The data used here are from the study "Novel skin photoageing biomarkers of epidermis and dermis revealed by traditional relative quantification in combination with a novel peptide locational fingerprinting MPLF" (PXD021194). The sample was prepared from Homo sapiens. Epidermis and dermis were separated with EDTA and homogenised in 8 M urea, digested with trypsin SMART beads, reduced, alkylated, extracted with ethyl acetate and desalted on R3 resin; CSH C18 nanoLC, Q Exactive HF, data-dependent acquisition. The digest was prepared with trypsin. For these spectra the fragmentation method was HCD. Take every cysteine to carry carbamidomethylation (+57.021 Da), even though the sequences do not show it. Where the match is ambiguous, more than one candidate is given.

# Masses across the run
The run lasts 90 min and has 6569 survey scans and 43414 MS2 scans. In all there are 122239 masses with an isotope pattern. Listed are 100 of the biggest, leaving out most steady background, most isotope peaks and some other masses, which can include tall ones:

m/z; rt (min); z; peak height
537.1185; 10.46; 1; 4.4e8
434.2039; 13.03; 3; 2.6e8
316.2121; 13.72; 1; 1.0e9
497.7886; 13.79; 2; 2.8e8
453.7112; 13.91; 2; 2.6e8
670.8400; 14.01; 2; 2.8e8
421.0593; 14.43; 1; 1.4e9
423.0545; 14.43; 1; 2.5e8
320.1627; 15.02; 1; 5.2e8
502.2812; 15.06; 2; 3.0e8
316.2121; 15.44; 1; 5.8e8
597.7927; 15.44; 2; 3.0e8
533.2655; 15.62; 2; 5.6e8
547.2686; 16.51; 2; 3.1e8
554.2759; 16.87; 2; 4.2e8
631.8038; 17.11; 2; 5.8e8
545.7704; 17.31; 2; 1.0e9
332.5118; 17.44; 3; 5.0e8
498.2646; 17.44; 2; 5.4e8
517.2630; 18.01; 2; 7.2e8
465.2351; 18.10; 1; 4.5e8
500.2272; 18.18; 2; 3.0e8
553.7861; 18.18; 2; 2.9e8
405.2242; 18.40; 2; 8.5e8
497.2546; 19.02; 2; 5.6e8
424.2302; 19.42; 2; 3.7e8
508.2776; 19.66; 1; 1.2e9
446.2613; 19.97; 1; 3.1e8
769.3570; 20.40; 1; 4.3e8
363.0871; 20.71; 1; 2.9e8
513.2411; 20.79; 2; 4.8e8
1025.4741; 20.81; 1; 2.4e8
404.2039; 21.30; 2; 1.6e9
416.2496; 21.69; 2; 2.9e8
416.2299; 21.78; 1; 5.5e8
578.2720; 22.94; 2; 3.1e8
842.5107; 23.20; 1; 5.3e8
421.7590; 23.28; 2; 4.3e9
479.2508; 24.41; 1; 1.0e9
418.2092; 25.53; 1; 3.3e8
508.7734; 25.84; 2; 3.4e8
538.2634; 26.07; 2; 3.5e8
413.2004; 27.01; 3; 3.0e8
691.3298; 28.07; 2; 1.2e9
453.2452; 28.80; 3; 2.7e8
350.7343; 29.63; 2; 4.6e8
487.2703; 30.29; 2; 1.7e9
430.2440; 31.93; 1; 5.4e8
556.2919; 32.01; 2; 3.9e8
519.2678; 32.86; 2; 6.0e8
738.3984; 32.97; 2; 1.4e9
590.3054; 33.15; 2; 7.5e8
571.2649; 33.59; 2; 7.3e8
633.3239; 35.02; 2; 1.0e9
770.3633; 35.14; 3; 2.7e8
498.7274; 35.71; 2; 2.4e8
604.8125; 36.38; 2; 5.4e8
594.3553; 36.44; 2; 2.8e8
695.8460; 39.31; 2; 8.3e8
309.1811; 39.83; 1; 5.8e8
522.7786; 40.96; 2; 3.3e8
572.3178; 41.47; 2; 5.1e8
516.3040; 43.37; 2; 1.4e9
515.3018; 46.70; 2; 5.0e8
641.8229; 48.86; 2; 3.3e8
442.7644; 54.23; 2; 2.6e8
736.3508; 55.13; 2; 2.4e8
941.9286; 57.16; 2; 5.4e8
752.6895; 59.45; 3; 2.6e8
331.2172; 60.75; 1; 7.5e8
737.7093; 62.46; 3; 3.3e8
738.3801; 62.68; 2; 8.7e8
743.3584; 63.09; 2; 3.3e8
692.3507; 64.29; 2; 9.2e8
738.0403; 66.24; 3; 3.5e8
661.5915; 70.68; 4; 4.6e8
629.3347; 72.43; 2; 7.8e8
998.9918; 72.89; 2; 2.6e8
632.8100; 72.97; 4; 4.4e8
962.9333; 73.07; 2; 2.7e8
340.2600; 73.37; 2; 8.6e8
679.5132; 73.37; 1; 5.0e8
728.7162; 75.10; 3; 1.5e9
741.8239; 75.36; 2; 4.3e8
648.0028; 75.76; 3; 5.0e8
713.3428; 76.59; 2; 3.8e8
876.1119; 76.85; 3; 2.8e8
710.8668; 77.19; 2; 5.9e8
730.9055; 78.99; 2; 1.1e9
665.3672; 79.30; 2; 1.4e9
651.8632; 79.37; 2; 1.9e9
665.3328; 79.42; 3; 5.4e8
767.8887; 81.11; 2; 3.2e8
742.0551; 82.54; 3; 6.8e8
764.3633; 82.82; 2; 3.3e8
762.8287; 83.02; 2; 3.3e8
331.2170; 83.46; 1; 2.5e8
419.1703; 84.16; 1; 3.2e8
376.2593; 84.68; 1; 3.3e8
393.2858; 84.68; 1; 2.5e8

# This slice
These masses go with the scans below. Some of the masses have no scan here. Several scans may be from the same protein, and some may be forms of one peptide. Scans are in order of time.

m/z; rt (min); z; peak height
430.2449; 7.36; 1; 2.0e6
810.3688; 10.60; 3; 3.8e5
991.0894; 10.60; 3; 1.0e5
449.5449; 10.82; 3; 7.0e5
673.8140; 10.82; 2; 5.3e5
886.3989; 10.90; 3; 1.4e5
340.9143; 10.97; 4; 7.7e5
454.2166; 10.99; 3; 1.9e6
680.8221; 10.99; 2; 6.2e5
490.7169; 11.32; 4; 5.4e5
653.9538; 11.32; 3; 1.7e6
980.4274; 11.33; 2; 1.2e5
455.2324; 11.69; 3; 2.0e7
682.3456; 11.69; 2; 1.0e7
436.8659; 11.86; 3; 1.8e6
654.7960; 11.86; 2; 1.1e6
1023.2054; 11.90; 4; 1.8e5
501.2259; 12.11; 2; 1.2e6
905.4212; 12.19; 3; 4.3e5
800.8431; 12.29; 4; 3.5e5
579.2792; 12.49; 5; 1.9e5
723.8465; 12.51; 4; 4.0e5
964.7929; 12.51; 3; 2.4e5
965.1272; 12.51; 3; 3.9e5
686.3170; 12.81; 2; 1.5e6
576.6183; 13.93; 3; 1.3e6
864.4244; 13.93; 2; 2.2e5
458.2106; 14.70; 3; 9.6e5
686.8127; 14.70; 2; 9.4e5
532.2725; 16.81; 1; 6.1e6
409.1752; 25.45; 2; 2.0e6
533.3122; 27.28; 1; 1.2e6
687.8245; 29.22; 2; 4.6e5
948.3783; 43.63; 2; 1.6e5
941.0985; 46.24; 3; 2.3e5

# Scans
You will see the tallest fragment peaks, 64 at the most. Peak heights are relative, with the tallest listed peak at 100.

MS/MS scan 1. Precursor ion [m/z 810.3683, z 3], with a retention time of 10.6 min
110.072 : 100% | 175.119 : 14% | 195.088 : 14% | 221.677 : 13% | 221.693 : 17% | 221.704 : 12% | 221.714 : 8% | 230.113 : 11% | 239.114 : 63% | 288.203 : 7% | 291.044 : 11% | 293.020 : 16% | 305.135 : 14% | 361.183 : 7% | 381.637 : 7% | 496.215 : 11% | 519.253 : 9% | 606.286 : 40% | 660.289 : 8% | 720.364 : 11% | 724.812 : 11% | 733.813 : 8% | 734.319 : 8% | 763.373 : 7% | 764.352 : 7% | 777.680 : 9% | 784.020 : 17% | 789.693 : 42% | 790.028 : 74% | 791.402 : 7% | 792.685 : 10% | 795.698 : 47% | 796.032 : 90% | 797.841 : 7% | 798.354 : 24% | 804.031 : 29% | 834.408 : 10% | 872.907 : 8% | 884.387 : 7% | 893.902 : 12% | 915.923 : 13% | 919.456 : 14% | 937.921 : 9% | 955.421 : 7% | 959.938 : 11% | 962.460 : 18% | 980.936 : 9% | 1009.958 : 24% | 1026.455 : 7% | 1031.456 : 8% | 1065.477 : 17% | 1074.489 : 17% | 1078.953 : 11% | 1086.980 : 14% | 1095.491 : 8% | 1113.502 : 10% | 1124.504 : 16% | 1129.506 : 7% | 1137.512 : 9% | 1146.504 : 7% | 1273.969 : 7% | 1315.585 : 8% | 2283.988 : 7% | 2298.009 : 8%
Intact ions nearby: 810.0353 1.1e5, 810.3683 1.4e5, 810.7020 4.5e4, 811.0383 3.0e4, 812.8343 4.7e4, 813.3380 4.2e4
Marked peaks: immonium H at 110.072 | b2 at 239.114 | y6 at 606.286 | precursor-H2O 3+ at 804.031 | y9 at 962.460 | y10-NH3 at 1074.489 | y1 at 175.119 | y22-NH3 2+ at 1086.980 | y18 2+ at 893.902 | b15-H2O 2+ at 724.812 | AAS internal at 230.113 | b12 at 1113.502 | y5 at 519.253 | y23-NH3 2+ at 1137.512 | y20 2+ at 980.936 | b15 2+ isotope at 734.319 | b14-H2O 2+ at 660.289 | y21 2+ at 1031.456 | b15 2+ at 733.813 | y12 at 1315.585 | y22 2+ at 1095.491 | y15-NH3 2+ at 764.352 | y3 at 361.183 | b10 at 955.421 | b9 at 884.387 | b11 at 1026.455
Peptide: HTQTSSGGQAASSHEQ[Deamidated]ARSSAGER at M+1 (prob. 90%)
Protein: Filaggrin (FLG, P20930)

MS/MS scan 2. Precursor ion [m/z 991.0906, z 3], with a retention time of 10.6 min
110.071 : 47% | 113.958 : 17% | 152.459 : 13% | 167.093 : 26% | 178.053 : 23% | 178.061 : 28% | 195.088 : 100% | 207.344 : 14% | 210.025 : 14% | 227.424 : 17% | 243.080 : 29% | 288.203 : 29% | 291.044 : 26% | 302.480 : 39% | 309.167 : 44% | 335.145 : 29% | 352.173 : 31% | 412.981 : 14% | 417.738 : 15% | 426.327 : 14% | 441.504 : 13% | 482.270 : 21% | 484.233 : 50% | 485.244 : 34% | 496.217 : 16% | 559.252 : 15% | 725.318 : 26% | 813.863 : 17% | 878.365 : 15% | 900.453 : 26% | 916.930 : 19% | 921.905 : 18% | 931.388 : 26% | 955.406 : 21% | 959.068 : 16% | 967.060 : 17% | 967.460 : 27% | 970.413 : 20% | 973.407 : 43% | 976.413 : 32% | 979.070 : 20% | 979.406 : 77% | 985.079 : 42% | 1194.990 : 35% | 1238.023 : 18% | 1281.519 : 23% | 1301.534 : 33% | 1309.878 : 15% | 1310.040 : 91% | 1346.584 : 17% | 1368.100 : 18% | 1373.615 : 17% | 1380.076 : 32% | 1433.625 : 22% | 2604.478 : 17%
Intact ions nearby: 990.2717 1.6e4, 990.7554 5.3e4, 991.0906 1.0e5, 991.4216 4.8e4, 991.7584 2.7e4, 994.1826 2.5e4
Marked peaks: b2 at 195.088 | immonium H at 110.071 | precursor-NH3 3+ at 985.079 | y24 2+ at 1194.990 | y5 at 485.244 | y27-H2O 2+ at 1301.534 | y28-NH3 2+ at 1380.076 | y9 at 900.453 | a2 at 167.093 | y14 at 1433.625 | y13 at 1346.584
Peptide: GHRGSSGSQASDSEGHSEN[Deamidated]SDTQSVSGHGK at M+1 (prob. 35%); GHRGSSGSQ[Deamidated]ASDSEGHSENSDTQSVSGHGK at M+1 (prob. 15%); GHRGSSGSQASDSEGHSENSDTQSVSGHGK at M+2 (prob. 10%); another sequence or form (prob. 40%)
The extra dalton could be deamidation or an isotope peak.
Protein: Filaggrin (FLG, P20930), if the peptide is right

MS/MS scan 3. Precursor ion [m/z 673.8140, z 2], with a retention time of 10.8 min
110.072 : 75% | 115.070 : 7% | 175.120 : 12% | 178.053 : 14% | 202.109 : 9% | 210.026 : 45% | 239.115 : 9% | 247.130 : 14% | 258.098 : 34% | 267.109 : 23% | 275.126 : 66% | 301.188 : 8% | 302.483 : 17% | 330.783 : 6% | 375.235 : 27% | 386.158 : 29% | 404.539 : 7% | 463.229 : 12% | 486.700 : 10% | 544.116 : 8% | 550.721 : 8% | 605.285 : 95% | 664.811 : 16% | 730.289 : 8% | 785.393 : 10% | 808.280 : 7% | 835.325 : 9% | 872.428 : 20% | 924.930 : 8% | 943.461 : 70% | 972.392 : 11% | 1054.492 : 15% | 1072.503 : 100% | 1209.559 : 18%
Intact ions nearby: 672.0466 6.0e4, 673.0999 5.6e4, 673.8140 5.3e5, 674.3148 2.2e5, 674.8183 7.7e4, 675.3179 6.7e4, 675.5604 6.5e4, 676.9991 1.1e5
Marked peaks: y10 at 1072.503 | y11 2+ at 605.285 | immonium H at 110.072 | y9 at 943.461 | b2 at 275.126 | b3-H2O at 386.158 | y3 at 375.235 | HE internal at 267.109 | y8 at 872.428 | y11 at 1209.559 | precursor-H2O 2+ at 664.811 | y10-H2O at 1054.492 | a2 at 247.130 | y9-H2O 2+ at 463.229 | y1 at 175.120 | b9 at 972.392 | y7 at 785.393 | b9 2+ at 486.700 | HE-CO internal at 239.115
Peptide: HHEASSHADISR (prob. 99%)
Protein: Filaggrin (FLG, P20930)

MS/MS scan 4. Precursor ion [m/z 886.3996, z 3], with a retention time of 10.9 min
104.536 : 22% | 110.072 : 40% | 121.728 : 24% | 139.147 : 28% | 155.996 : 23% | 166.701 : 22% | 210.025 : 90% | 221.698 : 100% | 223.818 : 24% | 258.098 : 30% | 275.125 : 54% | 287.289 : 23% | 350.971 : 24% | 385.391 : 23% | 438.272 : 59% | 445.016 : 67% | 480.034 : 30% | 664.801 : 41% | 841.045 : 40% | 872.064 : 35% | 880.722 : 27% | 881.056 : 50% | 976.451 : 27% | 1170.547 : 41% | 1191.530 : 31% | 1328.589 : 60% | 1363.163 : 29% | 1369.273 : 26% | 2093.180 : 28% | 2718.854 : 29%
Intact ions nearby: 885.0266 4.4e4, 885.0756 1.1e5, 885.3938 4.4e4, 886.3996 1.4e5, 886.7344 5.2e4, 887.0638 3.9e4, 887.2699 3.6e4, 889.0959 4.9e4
Marked peaks: b12 at 1328.589 | b2 at 275.125 | precursor-NH3 3+ isotope at 881.056 | b12 2+ at 664.801 | immonium H at 110.072 | precursor-NH3 3+ at 880.722 | y10 at 976.451
Peptide: HHEASSHADISRHSQ[Deamidated]AGQGQSEGSR (prob. 45%); HHEASSHADISRHSQAGQGQSEGSR at M+1 (prob. 10%); another sequence or form (prob. 45%)
The extra dalton could be deamidation or an isotope peak.
Protein: Filaggrin (FLG, P20930), if the peptide is right

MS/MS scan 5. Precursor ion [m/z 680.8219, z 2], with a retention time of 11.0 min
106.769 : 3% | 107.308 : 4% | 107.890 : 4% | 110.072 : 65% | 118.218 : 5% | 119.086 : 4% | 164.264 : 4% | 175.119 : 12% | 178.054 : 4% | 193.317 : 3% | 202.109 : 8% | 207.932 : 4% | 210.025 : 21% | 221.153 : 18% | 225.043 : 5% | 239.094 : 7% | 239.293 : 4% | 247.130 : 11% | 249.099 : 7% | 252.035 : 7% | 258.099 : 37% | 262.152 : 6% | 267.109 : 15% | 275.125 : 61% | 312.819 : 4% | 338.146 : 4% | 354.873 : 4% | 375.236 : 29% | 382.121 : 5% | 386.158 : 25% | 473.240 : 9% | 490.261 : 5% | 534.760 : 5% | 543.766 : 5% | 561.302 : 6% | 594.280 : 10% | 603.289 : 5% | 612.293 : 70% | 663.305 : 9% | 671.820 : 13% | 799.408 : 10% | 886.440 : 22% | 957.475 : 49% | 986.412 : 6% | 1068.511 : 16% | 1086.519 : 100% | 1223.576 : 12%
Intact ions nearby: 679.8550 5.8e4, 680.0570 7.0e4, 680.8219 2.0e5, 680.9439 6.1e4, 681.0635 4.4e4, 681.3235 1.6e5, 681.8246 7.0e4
Marked peaks: y10 at 1086.519 | y11 2+ at 612.293 | immonium H at 110.072 | b2 at 275.125 | y9 at 957.475 | y3 at 375.236 | b3-H2O at 386.158 | y8 at 886.440 | y10-H2O at 1068.511 | HE internal at 267.109 | precursor-H2O 2+ at 671.820 | y11 at 1223.576 | y1 at 175.119 | a2 at 247.130 | y7 at 799.408 | y4-NH3 at 473.240 | HE-H2O internal at 249.099 | y5 at 561.302 | b9 at 986.412 | y2 at 262.152 | y10-H2O 2+ at 534.760 | y10 2+ at 543.766 | y11-H2O 2+ at 603.289 | y4 at 490.261 | HEA internal at 338.146
Peptide: HHEASTHADISR (prob. 99%)
Protein: Filaggrin (FLG, P20930)

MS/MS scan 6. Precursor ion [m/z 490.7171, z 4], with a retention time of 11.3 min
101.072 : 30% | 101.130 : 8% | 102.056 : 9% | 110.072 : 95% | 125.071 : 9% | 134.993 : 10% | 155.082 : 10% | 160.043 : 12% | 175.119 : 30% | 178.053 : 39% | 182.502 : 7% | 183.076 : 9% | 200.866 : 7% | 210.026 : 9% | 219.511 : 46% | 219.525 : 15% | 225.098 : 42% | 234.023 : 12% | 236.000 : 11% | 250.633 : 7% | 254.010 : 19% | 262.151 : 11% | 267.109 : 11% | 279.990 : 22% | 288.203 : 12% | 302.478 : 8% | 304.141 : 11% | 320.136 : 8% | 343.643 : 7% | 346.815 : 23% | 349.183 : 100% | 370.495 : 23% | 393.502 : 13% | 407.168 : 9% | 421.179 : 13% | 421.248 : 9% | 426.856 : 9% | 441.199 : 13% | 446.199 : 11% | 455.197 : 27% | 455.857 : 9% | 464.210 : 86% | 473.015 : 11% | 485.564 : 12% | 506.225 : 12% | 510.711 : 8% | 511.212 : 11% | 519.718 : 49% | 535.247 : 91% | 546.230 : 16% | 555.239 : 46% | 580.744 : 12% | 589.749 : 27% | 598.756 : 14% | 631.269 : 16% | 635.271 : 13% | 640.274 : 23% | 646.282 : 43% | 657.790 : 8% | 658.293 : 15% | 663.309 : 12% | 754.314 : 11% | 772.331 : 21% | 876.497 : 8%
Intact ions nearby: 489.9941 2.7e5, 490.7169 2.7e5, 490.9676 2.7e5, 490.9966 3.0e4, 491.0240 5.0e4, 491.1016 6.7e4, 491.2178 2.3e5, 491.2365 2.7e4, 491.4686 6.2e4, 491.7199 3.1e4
Marked peaks: y3 at 349.183 | immonium H at 110.072 | y5 at 535.247 | y4 at 464.210 | b8 2+ at 519.718 | b9 2+ at 555.239 | y6-NH3 at 646.282 | b2 at 225.098 | y1 at 175.119 | immonium Q at 101.072 | b7 2+ at 455.197 | b10-H2O 2+ at 589.749 | b9 3+ at 370.495 | b8 3+ at 346.815 | b11-H2O 2+ at 640.274 | b6 at 772.331 | b9-H2O 2+ at 546.230 | b10 2+ at 598.756 | b5 at 635.271 | y6 at 663.309 | y4-H2O at 446.199 | HE internal at 267.109 | b6-H2O at 754.314 | y2 at 262.151 | immonium E at 102.056 | b8-H2O 2+ at 510.711
Peptide: HSWSHHHEASTQADSSR (prob. 99%)
Protein: Filaggrin (FLG, P20930)

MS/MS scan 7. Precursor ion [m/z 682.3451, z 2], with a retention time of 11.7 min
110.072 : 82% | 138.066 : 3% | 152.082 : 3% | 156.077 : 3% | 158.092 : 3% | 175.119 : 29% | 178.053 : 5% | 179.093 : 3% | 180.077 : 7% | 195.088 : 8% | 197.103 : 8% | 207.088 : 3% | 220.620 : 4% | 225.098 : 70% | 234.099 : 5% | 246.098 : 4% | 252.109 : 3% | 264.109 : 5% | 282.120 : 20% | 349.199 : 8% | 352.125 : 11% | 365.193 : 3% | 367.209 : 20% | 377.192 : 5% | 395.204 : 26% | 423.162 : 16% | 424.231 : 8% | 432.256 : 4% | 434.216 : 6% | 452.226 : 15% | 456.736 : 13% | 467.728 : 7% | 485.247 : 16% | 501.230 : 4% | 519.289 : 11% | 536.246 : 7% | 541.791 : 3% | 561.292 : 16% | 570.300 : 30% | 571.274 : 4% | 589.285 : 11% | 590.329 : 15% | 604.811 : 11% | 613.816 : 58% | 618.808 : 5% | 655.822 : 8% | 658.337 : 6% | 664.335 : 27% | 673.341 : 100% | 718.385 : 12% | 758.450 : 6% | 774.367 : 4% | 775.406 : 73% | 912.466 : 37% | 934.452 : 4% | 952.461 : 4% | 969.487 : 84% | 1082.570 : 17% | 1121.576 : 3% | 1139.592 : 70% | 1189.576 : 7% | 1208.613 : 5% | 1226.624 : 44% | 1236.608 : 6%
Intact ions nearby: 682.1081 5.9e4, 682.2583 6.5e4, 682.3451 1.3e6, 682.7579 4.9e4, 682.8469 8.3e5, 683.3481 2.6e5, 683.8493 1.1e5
Marked peaks: precursor-H2O 2+ at 673.341 | y10 at 969.487 | immonium H at 110.072 | y8 at 775.406 | b2 at 225.098 | y12 at 1139.592 | y13 2+ at 613.816 | y13 at 1226.624 | y9 at 912.466 | y12 2+ at 570.300 | y1 at 175.119 | b4 at 395.204 | b3 at 282.120 | a4 at 367.209 | y11 at 1082.570 | y12-H2O 2+ at 561.292 | y10 2+ at 485.247 | b5 at 452.226 | y6 at 590.329 | y9 2+ at 456.736 | y7 at 718.385 | b6 at 589.285 | y13-H2O 2+ at 604.811 | y5 at 519.289 | a5 at 424.231 | a2 at 197.103 | GH internal at 195.088 | b13 at 1189.576 | b5-H2O at 434.216 | y13-H2O at 1208.613 | b3-H2O at 264.109 | b4-H2O at 377.192 | y10-NH3 at 952.461 | y4 at 432.256 | b6-H2O at 571.274 | b11-H2O 2+ at 501.230 | b8 at 774.367 | GHG internal at 252.109 | GIGH internal at 365.193 | b2-H2O at 207.088 | y12-H2O at 1121.576 | y1-NH3 at 158.092 | y11 2+ at 541.791
Peptide: HSGIGHGQASSAVR (prob. 99%)
Protein: Filaggrin (FLG, P20930)

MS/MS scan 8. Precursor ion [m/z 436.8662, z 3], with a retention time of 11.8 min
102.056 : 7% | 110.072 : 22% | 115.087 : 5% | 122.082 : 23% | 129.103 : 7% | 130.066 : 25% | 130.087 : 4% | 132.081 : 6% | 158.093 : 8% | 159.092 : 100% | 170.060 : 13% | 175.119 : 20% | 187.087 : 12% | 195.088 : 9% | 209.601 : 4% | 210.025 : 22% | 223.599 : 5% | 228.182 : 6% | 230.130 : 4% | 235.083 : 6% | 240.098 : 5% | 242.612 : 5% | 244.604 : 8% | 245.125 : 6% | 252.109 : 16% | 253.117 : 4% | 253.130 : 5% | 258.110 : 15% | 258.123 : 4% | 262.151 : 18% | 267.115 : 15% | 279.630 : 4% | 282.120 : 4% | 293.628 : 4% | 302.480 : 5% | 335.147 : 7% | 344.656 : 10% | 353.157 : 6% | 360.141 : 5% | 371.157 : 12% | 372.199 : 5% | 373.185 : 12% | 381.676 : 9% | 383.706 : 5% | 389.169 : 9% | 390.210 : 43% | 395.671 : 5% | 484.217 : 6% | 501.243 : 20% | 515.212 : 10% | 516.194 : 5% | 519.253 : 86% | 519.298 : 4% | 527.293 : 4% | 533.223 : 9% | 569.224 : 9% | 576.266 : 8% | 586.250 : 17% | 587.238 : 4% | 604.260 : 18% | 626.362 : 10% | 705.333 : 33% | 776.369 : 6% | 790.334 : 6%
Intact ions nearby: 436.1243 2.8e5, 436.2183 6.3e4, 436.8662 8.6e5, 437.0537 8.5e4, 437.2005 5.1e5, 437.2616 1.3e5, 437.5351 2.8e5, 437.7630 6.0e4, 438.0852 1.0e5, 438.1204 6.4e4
Marked peaks: immonium W at 159.092 | y4 at 519.253 | y3 at 390.210 | y5 at 705.333 | immonium H at 110.072 | y4-H2O at 501.243 | y1 at 175.119 | y2 at 262.151 | b6 at 604.260 | b6-H2O at 586.250 | b2 at 252.109 | b5-H2O 2+ at 258.110 | b5 2+ at 267.115 | y3-NH3 at 373.185 | b3-H2O at 371.157 | b5-H2O at 515.212 | y5-NH3 2+ at 344.656 | b5 at 533.223 | b3 2+ at 195.088 | b3 at 389.169 | y1-NH3 at 158.093 | a6 at 576.266 | immonium E at 102.056 | y6 at 776.369 | b7 at 790.334 | b2-NH3 at 235.083 | y2-NH3 at 245.125 | HGSA internal at 353.157 | b5-NH3 at 516.194 | y3-H2O at 372.199 | b7 2+ at 395.671 | b4 2+ at 223.599 | HGS internal at 282.120 | b6-H2O 2+ at 293.628 | AW internal at 258.123 | b6-NH3 at 587.238 | AW-CO internal at 230.130
Peptide: NHHGSAWEQSR (prob. 99%)
Protein: Filaggrin (FLG, P20930)

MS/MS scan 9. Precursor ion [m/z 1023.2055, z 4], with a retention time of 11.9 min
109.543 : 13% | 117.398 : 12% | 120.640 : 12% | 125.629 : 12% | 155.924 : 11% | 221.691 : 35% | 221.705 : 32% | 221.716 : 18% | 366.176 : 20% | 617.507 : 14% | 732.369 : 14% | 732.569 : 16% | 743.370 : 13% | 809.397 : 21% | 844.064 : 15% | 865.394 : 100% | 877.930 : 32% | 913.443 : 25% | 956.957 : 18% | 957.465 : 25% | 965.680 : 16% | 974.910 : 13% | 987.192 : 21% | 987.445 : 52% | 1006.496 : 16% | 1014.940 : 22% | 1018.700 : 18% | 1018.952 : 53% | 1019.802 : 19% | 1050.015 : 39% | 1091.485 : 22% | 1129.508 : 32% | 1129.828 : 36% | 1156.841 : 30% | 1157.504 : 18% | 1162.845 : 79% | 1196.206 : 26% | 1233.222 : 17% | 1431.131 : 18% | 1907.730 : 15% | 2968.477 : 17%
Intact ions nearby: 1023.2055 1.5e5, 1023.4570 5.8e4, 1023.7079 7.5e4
Marked peaks: y33 3+ at 1162.845 | precursor-NH3 4+ isotope at 1018.952 | y20 2+ at 1050.015 | y16 2+ at 877.930 | y17 2+ at 913.443 | y18 2+ isotope at 957.465 | y15 2+ at 809.397 | precursor-NH3 4+ at 1018.700 | y27 2+ at 1431.131 | y18 2+ at 956.957 | y19 2+ at 1006.496 | y24 3+ at 844.064
Peptide: GSSGSQVTNSEGHSEDSDTQSVSAHGQAGPHQQSHKESAR at M+1 (prob. 60%); another sequence or form (prob. 40%)
Protein: Filaggrin (FLG, P20930), if the peptide is right

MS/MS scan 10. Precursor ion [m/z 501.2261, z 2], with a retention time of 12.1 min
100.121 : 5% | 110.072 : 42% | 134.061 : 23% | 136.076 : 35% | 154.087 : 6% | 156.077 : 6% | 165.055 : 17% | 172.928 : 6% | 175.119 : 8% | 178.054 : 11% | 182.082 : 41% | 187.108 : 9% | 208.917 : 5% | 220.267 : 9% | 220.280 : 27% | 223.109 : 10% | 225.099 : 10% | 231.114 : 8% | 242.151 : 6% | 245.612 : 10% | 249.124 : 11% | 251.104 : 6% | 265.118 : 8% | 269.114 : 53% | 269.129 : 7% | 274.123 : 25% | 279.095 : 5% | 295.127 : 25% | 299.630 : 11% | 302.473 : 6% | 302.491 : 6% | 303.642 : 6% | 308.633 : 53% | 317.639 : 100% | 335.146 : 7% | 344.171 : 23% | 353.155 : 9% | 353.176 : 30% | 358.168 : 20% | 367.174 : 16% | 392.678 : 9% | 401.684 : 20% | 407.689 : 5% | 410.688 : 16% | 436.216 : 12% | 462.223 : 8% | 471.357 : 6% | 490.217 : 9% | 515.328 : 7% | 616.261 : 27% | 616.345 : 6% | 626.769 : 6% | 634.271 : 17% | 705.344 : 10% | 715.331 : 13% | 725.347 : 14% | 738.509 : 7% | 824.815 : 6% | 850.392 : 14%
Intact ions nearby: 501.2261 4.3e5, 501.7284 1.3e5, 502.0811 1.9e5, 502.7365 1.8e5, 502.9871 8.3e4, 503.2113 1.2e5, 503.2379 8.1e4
Marked peaks: b6 2+ at 317.639 | y2 at 269.114 | b6-H2O 2+ at 308.633 | immonium H at 110.072 | y1 at 182.082 | immonium Y at 136.076 | b6-H2O at 616.261 | b5 2+ at 274.123 | b7-H2O 2+ at 358.168 | b8-H2O 2+ at 401.684 | b6 at 634.271 | b7 2+ at 367.174 | b8 2+ at 410.688 | b7-H2O at 715.331 | b4 2+ at 245.612 | b2 at 225.099 | b4 at 490.217 | b3 at 353.155 | SV internal at 187.108 | b5-H2O 2+ at 265.118 | a4 at 462.223 | b3-H2O at 335.146 | y2-H2O at 251.104
Peptide: HSQHGSVSY (prob. 99%)
Protein: Filaggrin (FLG, P20930)

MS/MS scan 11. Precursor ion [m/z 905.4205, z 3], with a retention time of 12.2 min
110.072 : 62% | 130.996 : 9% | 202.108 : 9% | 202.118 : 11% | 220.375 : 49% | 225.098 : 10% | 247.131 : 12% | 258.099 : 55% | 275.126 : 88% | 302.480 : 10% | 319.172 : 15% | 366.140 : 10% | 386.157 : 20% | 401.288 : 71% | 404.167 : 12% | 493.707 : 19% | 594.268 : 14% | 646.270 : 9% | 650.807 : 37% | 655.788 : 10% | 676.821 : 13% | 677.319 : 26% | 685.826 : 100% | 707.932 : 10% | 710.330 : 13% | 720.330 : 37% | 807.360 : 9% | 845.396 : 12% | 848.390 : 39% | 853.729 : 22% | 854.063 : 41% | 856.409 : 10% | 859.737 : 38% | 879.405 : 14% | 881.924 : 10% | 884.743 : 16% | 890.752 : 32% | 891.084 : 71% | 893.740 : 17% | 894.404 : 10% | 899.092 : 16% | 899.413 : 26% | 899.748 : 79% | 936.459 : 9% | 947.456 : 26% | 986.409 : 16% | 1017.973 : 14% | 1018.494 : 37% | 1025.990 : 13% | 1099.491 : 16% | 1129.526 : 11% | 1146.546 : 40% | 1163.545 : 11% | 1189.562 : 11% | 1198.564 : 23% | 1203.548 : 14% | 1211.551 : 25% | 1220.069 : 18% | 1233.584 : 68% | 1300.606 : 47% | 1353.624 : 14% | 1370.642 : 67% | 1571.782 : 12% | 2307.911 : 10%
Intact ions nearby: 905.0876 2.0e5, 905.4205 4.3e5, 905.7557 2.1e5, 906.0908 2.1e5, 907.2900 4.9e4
Marked peaks: b2 at 275.126 | precursor-NH3 3+ isotope at 899.748 | immonium H at 110.072 | y22-H2O 2+ at 1146.546 | y8 at 848.390 | y10 at 1018.494 | y7 at 720.330 | y9 at 947.456 | precursor-NH3 3+ at 899.413 | y13-H2O 2+ at 677.319 | y23-NH3 2+ at 1211.551 | b3-H2O at 386.157 | b9 2+ at 493.707 | y23 2+ at 1220.069 | b10 at 1099.491 | b9 at 986.409 | precursor-H2O 3+ at 899.092 | y3 at 319.172 | y13-H2O at 1353.624 | b19 2+ at 1025.990 | a2 at 247.131 | b3 at 404.167 | y11-H2O at 1129.526
Peptide: HHEASTHADISRHSQ[Deamidated]AVQGQSEGSR at M+1 (prob. 75%); HHEASTHADISRHSQAVQGQSEGSR at M+2 (prob. 15%)
The extra dalton could be deamidation or an isotope peak.
Protein: Filaggrin (FLG, P20930)

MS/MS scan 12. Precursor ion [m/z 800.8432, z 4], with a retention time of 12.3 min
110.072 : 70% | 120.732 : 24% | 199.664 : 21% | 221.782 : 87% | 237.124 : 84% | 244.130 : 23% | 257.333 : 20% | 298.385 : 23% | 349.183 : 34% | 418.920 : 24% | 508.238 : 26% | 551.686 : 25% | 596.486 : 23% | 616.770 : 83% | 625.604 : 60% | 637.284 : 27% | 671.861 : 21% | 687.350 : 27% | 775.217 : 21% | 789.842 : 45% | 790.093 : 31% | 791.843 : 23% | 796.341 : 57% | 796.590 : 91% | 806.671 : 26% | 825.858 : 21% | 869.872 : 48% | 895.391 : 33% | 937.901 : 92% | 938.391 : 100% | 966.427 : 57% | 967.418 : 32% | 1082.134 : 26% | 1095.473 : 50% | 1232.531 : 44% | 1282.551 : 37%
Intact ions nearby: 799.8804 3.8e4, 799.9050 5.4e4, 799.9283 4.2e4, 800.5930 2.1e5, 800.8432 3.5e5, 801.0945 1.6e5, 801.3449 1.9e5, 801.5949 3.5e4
Marked peaks: y17 2+ at 937.901 | precursor-NH3 4+ isotope at 796.590 | a2 at 237.124 | y11 2+ at 616.770 | immonium H at 110.072 | y17 3+ at 625.604 | y9 at 966.427 | precursor-NH3 4+ at 796.341 | y10 at 1095.473 | y11 at 1232.531 | y3 at 349.183 | y8 at 895.391 | b5 at 637.284 | b4 at 508.238 | DK internal at 244.130 | y15 2+ at 825.858
Peptide: TYDKEQ[Deamidated]SGDGSRHSGSHHHEASSWADSSR at M+1 (prob. 85%); TYDKEQSGDGSRHSGSHHHEASSWADSSR at M+2 (prob. 5%)
The extra dalton could be deamidation or an isotope peak.
Protein: Filaggrin (FLG, P20930)

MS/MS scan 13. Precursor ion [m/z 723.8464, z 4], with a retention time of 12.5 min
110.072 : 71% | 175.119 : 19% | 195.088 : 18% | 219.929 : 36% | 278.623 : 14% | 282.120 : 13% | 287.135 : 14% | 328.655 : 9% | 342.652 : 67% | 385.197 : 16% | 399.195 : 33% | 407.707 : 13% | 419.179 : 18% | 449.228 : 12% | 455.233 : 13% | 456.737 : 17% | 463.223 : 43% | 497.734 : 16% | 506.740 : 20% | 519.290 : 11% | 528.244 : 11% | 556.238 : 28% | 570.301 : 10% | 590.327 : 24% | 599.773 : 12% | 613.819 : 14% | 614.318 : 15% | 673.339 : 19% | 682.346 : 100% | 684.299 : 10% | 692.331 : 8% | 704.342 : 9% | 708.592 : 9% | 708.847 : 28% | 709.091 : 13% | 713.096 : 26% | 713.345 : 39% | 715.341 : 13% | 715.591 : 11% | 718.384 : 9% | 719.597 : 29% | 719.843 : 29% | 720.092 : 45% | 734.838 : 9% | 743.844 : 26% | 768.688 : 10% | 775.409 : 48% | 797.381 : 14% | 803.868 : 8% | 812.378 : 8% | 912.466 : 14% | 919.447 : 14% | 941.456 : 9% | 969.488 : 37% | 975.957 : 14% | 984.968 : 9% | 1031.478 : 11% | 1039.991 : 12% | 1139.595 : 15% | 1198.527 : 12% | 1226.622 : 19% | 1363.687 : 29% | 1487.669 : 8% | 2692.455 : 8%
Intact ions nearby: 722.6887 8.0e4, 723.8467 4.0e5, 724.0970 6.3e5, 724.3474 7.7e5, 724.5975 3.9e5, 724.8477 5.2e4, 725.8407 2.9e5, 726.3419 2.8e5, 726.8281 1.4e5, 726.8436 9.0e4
Marked peaks: y14 2+ at 682.346 | immonium H at 110.072 | b6 2+ at 342.652 | y8 at 775.409 | b8 2+ at 463.223 | y10 at 969.488 | b7 2+ at 399.195 | y14 at 1363.687 | b5 at 556.238 | y6 at 590.327 | b9 2+ at 506.740 | y1 at 175.119 | y13 at 1226.622 | y14-H2O 2+ at 673.339 | b2 at 195.088 | b4 at 419.179 | y9 2+ at 456.737 | b9-H2O 2+ at 497.734 | y13 2+ isotope at 614.318 | y12 at 1139.595 | b7 at 797.381 | b5 2+ at 278.623 | y13 2+ at 613.819 | QSA internal at 287.135 | y9 at 912.466 | b3 at 282.120 | y14 3+ at 455.233 | b11 at 1198.527 | b11 2+ at 599.773 | y5 at 519.290 | a5 at 528.244 | b6 at 684.299 | y12 2+ at 570.301 | y7 at 718.384
Peptide: HGSHHQLQSADSSRHSGIGHGQASSAVR at M+1 (prob. 90%)
Protein: Filaggrin (FLG, P20930)

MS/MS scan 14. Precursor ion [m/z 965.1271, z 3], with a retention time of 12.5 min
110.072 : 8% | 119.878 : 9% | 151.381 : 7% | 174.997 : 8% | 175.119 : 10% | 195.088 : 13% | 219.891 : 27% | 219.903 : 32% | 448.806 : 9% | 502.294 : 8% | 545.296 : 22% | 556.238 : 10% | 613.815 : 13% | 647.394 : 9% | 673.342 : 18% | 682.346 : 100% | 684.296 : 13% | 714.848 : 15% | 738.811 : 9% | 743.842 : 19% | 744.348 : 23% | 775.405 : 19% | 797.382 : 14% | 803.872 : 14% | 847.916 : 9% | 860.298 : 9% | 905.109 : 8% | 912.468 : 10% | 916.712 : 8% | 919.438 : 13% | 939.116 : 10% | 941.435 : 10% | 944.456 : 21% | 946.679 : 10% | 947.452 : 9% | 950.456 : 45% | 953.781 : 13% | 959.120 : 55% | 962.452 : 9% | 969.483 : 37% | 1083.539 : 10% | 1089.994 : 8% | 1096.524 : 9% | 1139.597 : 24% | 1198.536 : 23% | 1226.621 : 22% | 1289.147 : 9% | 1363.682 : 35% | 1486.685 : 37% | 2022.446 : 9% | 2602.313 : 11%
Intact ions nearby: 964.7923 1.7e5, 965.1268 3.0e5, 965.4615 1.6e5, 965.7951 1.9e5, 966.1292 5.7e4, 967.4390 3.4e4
Marked peaks: y14 2+ at 682.346 | precursor-NH3 3+ at 959.120 | y10 at 969.483 | y14 at 1363.682 | y12 at 1139.597 | y13 at 1226.621 | y8 at 775.405 | y14-H2O 2+ at 673.342 | b7 at 797.382 | b2 at 195.088 | b6 at 684.296 | y13 2+ at 613.815 | y9 at 912.468 | y1 at 175.119 | b5 at 556.238 | b18 2+ at 962.452 | y22-NH3 2+ at 1096.524 | immonium H at 110.072
Peptide: HGSHHQLQ[Deamidated]SADSSRHSGIGHGQASSAVR at M+1 (prob. 70%); HGSHHQLQSADSSRHSGIGHGQASSAVR at M+2 (prob. 20%)
The extra dalton could be deamidation or an isotope peak.
Protein: Filaggrin (FLG, P20930)

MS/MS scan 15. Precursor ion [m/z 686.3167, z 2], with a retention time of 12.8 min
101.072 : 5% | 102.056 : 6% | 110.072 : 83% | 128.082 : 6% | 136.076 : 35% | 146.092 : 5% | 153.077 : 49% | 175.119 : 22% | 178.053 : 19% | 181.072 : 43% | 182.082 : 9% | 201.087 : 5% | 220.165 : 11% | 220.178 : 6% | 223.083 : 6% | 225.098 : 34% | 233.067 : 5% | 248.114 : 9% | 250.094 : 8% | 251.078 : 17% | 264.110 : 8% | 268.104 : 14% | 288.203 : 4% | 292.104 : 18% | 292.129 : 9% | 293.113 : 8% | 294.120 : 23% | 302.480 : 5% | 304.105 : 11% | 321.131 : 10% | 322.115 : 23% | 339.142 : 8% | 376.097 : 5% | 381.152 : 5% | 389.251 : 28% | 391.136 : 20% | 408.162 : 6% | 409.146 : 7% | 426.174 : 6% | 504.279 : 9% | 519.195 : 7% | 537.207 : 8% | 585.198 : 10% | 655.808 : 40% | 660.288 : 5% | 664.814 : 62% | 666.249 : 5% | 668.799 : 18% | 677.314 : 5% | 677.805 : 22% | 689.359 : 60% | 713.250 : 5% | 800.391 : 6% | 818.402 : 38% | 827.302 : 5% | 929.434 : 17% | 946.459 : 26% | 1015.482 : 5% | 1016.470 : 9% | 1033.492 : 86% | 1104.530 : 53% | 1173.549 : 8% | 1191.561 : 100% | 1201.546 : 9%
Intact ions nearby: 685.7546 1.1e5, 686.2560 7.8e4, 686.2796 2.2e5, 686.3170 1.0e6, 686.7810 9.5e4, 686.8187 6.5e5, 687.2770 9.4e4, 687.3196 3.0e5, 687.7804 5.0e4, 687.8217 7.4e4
Marked peaks: y11 at 1191.561 | y9 at 1033.492 | immonium H at 110.072 | y6 at 689.359 | y10 at 1104.530 | a1 at 153.077 | b1 at 181.072 | y7 at 818.402 | y3 at 389.251 | y8 at 946.459 | precursor-NH3 2+ at 677.805 | y1 at 175.119 | y8-NH3 at 929.434 | b2 at 268.104 | b3-H2O at 321.131 | y9-NH3 at 1016.470 | y4 at 504.279 | b3 at 339.142 | b2-H2O at 250.094 | b5-NH3 at 537.207 | y11-H2O at 1173.549 | immonium E at 102.056 | y7-H2O at 800.391 | b4-H2O at 408.162 | b4 at 426.174 | y9-H2O at 1015.482 | immonium Q at 101.072 | b6-NH3 at 666.249 | precursor-H2O 2+ at 677.314 | y2 at 288.203
Peptide: [Carbamyl]-HSASQEGQDTIR (prob. 90%)
Protein: Filaggrin (FLG, P20930)

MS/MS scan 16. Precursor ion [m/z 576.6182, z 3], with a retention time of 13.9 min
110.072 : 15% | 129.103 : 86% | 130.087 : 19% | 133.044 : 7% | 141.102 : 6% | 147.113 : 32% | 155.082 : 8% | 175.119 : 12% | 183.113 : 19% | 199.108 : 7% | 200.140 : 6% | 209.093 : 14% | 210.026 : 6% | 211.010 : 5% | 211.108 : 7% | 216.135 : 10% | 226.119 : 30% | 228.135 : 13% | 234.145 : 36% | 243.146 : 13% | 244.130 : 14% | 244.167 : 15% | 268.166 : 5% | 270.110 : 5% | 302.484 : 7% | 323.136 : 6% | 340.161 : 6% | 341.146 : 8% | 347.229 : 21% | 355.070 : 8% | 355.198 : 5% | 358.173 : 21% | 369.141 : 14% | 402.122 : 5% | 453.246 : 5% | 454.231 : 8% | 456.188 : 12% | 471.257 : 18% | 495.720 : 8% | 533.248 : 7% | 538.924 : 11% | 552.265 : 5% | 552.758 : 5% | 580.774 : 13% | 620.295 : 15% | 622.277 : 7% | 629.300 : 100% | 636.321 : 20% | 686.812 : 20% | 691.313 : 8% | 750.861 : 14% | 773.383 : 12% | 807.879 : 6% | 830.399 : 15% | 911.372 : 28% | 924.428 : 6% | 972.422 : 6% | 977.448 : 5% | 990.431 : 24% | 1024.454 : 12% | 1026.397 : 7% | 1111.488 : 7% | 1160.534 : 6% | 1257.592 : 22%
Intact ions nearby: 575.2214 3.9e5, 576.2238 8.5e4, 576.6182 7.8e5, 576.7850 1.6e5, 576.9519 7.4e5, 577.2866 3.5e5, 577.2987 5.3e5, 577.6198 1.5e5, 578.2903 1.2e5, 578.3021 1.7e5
Marked peaks: y12 2+ at 629.300 | y1-H2O at 129.103 | y2 at 234.145 | y1 at 147.113 | y9 at 990.431 | y12 at 1257.592 | NKD internal at 358.173 | y3 at 347.229 | y6 at 636.321 | y13 2+ at 686.812 | y1-NH3 at 130.087 | b4 at 471.257 | y12-H2O 2+ at 620.295 | immonium H at 110.072 | y8 at 830.399 | KD internal at 244.130 | y14 2+ at 750.861 | y11 2+ at 580.774 | b2 at 228.135 | NK internal at 243.146 | y7 at 773.383 | y15 3+ at 538.924 | y2-H2O at 216.135 | b4-NH3 at 454.231 | PG internal at 155.082 | b13 2+ at 691.313 | y9 2+ at 495.720 | PGLCGH internal at 622.277 | b2-NH3 at 211.108 | immonium C(cam) at 133.044 | y9-H2O at 972.422 | y11 at 1160.534 | a2 at 200.140 | y15 2+ at 807.879 | PGL internal at 268.166 | y10 2+ at 552.265 | b4-H2O at 453.246 | DPG internal at 270.110
Peptide: INKDPGLCGHSSDISK (prob. 99%)
Protein: Filaggrin (FLG, P20930)

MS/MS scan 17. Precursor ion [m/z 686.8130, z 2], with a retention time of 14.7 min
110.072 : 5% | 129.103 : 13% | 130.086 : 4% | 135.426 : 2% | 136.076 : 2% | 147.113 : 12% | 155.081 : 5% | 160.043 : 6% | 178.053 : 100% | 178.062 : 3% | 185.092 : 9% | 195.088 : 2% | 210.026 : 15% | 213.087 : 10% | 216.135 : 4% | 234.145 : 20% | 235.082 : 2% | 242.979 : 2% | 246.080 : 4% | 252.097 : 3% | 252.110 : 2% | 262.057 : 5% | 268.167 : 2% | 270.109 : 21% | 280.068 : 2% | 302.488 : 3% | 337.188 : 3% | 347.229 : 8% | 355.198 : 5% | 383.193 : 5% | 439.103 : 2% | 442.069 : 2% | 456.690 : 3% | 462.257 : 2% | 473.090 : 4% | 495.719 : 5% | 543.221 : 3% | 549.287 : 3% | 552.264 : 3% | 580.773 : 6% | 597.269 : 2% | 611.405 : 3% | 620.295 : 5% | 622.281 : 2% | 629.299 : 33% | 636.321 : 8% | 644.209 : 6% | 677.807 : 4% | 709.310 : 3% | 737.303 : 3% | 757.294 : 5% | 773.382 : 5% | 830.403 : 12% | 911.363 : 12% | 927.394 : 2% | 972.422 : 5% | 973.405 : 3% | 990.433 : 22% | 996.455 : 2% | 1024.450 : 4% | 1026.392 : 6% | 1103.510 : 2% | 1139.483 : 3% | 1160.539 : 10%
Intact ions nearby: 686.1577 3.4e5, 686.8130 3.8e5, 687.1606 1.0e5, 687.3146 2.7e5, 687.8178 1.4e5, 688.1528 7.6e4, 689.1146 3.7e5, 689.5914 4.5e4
Relative to scan 16, the neutral mass is about 355.22 Da lighter. The peaks in common include scan 16's y7, y8, y9, y9 2+, y10 2+, y11, y11 2+ and y12 2+.
Marked peaks: y12 2+ at 629.299 | y9 at 990.433 | b3 at 270.109 | y2 at 234.145 | y1-H2O at 129.103 | y8 at 830.403 | b9 at 911.363 | y1 at 147.113 | y11 at 1160.539 | b2 at 213.087 | a2 at 185.092 | y3 at 347.229 | y6 at 636.321 | b10 at 1026.392 | y11 2+ at 580.773 | b4 at 383.193 | y12-H2O 2+ at 620.295 | immonium H at 110.072 | y9 2+ at 495.719 | a4 at 355.198 | PG internal at 155.081 | y7 at 773.382 | y9-H2O at 972.422 | y2-H2O at 216.135 | y1-NH3 at 130.086 | precursor-H2O 2+ at 677.807 | b11 at 1139.483 | b3-H2O at 252.097 | y10 2+ at 552.264 | b7 at 737.303 | y5 at 549.287 | b5 at 543.221 | a7 at 709.310 | y9-NH3 at 973.405 | y4 at 462.257 | PGLCGH internal at 622.281 | y10 at 1103.510 | PGL internal at 268.167 | GH internal at 195.088
Peptide: DPGLCGHSSDISK (prob. 99%)
Protein: Filaggrin (FLG, P20930)

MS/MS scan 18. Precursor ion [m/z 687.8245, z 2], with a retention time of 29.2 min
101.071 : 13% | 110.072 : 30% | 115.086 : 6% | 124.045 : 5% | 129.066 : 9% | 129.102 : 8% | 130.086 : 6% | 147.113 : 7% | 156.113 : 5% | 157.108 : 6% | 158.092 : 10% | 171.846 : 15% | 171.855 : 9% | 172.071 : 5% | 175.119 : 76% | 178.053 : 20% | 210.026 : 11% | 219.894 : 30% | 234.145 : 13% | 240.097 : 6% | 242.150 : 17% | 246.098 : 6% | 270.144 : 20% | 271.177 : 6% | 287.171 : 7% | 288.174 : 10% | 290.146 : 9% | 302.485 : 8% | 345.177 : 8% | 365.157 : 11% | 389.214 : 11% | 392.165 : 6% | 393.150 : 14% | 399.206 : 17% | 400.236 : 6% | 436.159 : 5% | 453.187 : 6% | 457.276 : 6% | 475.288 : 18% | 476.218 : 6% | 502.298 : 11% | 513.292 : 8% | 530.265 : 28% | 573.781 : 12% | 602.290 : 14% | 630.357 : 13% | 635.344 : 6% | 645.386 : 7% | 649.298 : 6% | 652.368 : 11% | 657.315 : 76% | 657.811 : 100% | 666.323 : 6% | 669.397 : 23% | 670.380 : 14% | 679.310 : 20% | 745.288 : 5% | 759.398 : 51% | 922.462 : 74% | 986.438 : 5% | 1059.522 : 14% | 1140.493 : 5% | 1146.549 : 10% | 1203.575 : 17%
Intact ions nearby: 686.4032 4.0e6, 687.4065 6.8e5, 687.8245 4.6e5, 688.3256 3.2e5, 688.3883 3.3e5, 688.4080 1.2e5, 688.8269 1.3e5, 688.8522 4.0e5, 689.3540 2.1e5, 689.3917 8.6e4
Marked peaks: y1 at 175.119 | y7 at 922.462 | y6 at 759.398 | immonium H at 110.072 | y8 2+ at 530.265 | precursor-NH3 2+ at 679.310 | y10 at 1203.575 | QL internal at 242.150 | y8 at 1059.522 | y10 2+ at 602.290 | immonium Q at 101.071 | y5 at 630.357 | y9 2+ at 573.781 | y4 at 502.298 | y3 at 389.214 | y9 at 1146.549 | y1-NH3 at 158.092 | y2 at 290.146 | y1-H2O at 157.108 | b4 at 453.187 | b1 at 172.071 | b8 at 986.438 | b6 at 745.288 | b4-NH3 at 436.159
Peptide: [Carbamyl]-QGSHYEQLVDR (prob. 85%); another sequence or form (prob. 15%)
Protein: Filaggrin (FLG, P20930)

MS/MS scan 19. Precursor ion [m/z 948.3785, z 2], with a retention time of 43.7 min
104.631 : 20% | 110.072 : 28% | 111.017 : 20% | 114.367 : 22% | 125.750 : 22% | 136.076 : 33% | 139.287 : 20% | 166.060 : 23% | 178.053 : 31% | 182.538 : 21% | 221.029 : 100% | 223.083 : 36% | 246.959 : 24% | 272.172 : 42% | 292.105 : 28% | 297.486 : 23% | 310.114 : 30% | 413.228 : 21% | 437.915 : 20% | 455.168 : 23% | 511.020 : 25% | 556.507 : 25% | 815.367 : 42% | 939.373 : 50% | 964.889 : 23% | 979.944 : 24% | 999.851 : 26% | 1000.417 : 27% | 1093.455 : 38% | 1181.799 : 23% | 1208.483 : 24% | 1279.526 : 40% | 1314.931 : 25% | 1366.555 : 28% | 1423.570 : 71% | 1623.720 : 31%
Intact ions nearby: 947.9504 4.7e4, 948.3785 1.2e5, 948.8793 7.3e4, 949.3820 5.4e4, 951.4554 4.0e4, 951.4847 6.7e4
Marked peaks: y13 at 1423.570 | precursor-H2O 2+ at 939.373 | y7 at 815.367 | y11 at 1279.526 | y9 at 1093.455 | b2 at 223.083 | immonium Y at 136.076 | b3 at 310.114 | immonium H at 110.072 | b3-H2O at 292.105 | y12 at 1366.555 | y10 at 1208.483 | b4-H2O at 455.168 | b1 at 166.060
Peptide: [Formyl]-HGSYGSADYDYGESGFR (prob. 90%)
Protein: Filaggrin (FLG, P20930)

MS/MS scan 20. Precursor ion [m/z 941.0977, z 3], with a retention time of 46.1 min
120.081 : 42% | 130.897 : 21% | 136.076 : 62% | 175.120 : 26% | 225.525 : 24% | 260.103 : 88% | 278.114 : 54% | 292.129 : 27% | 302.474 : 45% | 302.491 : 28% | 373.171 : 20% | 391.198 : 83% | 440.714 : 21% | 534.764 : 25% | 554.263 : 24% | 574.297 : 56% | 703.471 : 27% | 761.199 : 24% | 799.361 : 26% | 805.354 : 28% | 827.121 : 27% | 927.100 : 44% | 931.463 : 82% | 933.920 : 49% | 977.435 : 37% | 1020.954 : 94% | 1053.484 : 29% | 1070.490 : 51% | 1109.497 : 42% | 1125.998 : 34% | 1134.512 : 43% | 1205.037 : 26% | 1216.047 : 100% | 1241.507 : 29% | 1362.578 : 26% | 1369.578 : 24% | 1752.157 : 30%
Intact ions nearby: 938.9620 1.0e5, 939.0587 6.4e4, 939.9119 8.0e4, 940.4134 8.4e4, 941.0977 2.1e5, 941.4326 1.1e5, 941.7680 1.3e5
Marked peaks: y23 2+ at 1216.047 | y20 2+ at 1020.954 | b2-H2O at 260.103 | b3 at 391.198 | y10 at 931.463 | immonium Y at 136.076 | y6 at 574.297 | b2 at 278.114 | y21 2+ at 1070.490 | y18 2+ at 933.920 | y22 2+ at 1134.512 | immonium F at 120.081 | y19 2+ at 977.435 | y22-NH3 2+ at 1125.998 | YQ internal at 292.129 | y1 at 175.120 | y11 2+ at 534.764 | b4 at 554.263
Peptide: [Carbamyl]-SFLYQVSSHEQSESTHGQTAPSTGGR (prob. 40%); another sequence or form (prob. 60%)
Protein: Filaggrin (FLG, P20930), if the peptide is right

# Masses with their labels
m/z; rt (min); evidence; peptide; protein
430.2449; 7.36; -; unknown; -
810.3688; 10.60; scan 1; HTQTSSGGQAASSHEQ[Deamidated]ARSSAGER at M+1; FLG
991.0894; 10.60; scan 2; GHRGSSGSQASDSEGHSEN[Deamidated]SDTQSVSGHGK at M+1 (only a guess); FLG, if the peptide is right
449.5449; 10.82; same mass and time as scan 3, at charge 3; HHEASSHADISR; FLG
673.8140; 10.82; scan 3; HHEASSHADISR; FLG
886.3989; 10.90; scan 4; HHEASSHADISRHSQ[Deamidated]AGQGQSEGSR (only a guess); FLG, if the peptide is right
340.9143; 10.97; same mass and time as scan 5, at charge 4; HHEASTHADISR; FLG
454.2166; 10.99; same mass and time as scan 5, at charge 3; HHEASTHADISR; FLG
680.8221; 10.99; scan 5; HHEASTHADISR; FLG
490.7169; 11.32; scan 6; HSWSHHHEASTQADSSR; FLG
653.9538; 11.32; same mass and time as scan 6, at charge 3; HSWSHHHEASTQADSSR; FLG
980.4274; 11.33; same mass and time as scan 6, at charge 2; HSWSHHHEASTQADSSR; FLG
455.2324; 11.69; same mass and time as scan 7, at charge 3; HSGIGHGQASSAVR; FLG
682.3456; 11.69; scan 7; HSGIGHGQASSAVR; FLG
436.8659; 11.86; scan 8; NHHGSAWEQSR; FLG
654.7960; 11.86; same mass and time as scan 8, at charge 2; NHHGSAWEQSR; FLG
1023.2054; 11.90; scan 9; GSSGSQVTNSEGHSEDSDTQSVSAHGQAGPHQQSHKESAR at M+1 (uncertain); FLG, if the peptide is right
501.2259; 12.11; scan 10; HSQHGSVSY; FLG
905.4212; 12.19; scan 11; HHEASTHADISRHSQ[Deamidated]AVQGQSEGSR at M+1 (uncertain); FLG
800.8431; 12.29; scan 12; TYDKEQ[Deamidated]SGDGSRHSGSHHHEASSWADSSR at M+1; FLG
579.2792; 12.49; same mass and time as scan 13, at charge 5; HGSHHQLQSADSSRHSGIGHGQASSAVR at M+1; FLG
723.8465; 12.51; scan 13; HGSHHQLQSADSSRHSGIGHGQASSAVR at M+1; FLG
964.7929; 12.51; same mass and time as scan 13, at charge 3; HGSHHQLQSADSSRHSGIGHGQASSAVR at M+1; FLG
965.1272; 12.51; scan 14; HGSHHQLQ[Deamidated]SADSSRHSGIGHGQASSAVR at M+1 (uncertain); FLG
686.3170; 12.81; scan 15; [Carbamyl]-HSASQEGQDTIR; FLG
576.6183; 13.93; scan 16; INKDPGLCGHSSDISK; FLG
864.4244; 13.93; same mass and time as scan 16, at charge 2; INKDPGLCGHSSDISK; FLG
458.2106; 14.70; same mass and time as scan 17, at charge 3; DPGLCGHSSDISK; FLG
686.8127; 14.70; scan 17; DPGLCGHSSDISK; FLG
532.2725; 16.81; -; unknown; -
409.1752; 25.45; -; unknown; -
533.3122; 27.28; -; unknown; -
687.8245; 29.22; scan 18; [Carbamyl]-QGSHYEQLVDR; FLG
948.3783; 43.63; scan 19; [Formyl]-HGSYGSADYDYGESGFR; FLG
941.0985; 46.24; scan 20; [Carbamyl]-SFLYQVSSHEQSESTHGQTAPSTGGR (only a guess); FLG, if the peptide is right

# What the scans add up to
- Scans 1, 3, 5, 6, 7, 8, 10, 11, 12, 13, 14, 15, 16, 17, 18 and 19: 15 peptides of Filaggrin (FLG, P20930). These scans cover residues 320-330, 506-517, 913-924, 2005-2032, 2193-2221, 2474-2484, 2630-2653, 2858-2882, 3501-3517, 3976-4001 and 4032-4047 of its 4061 residues. Scans 2, 4, 9 and 20 may belong here too.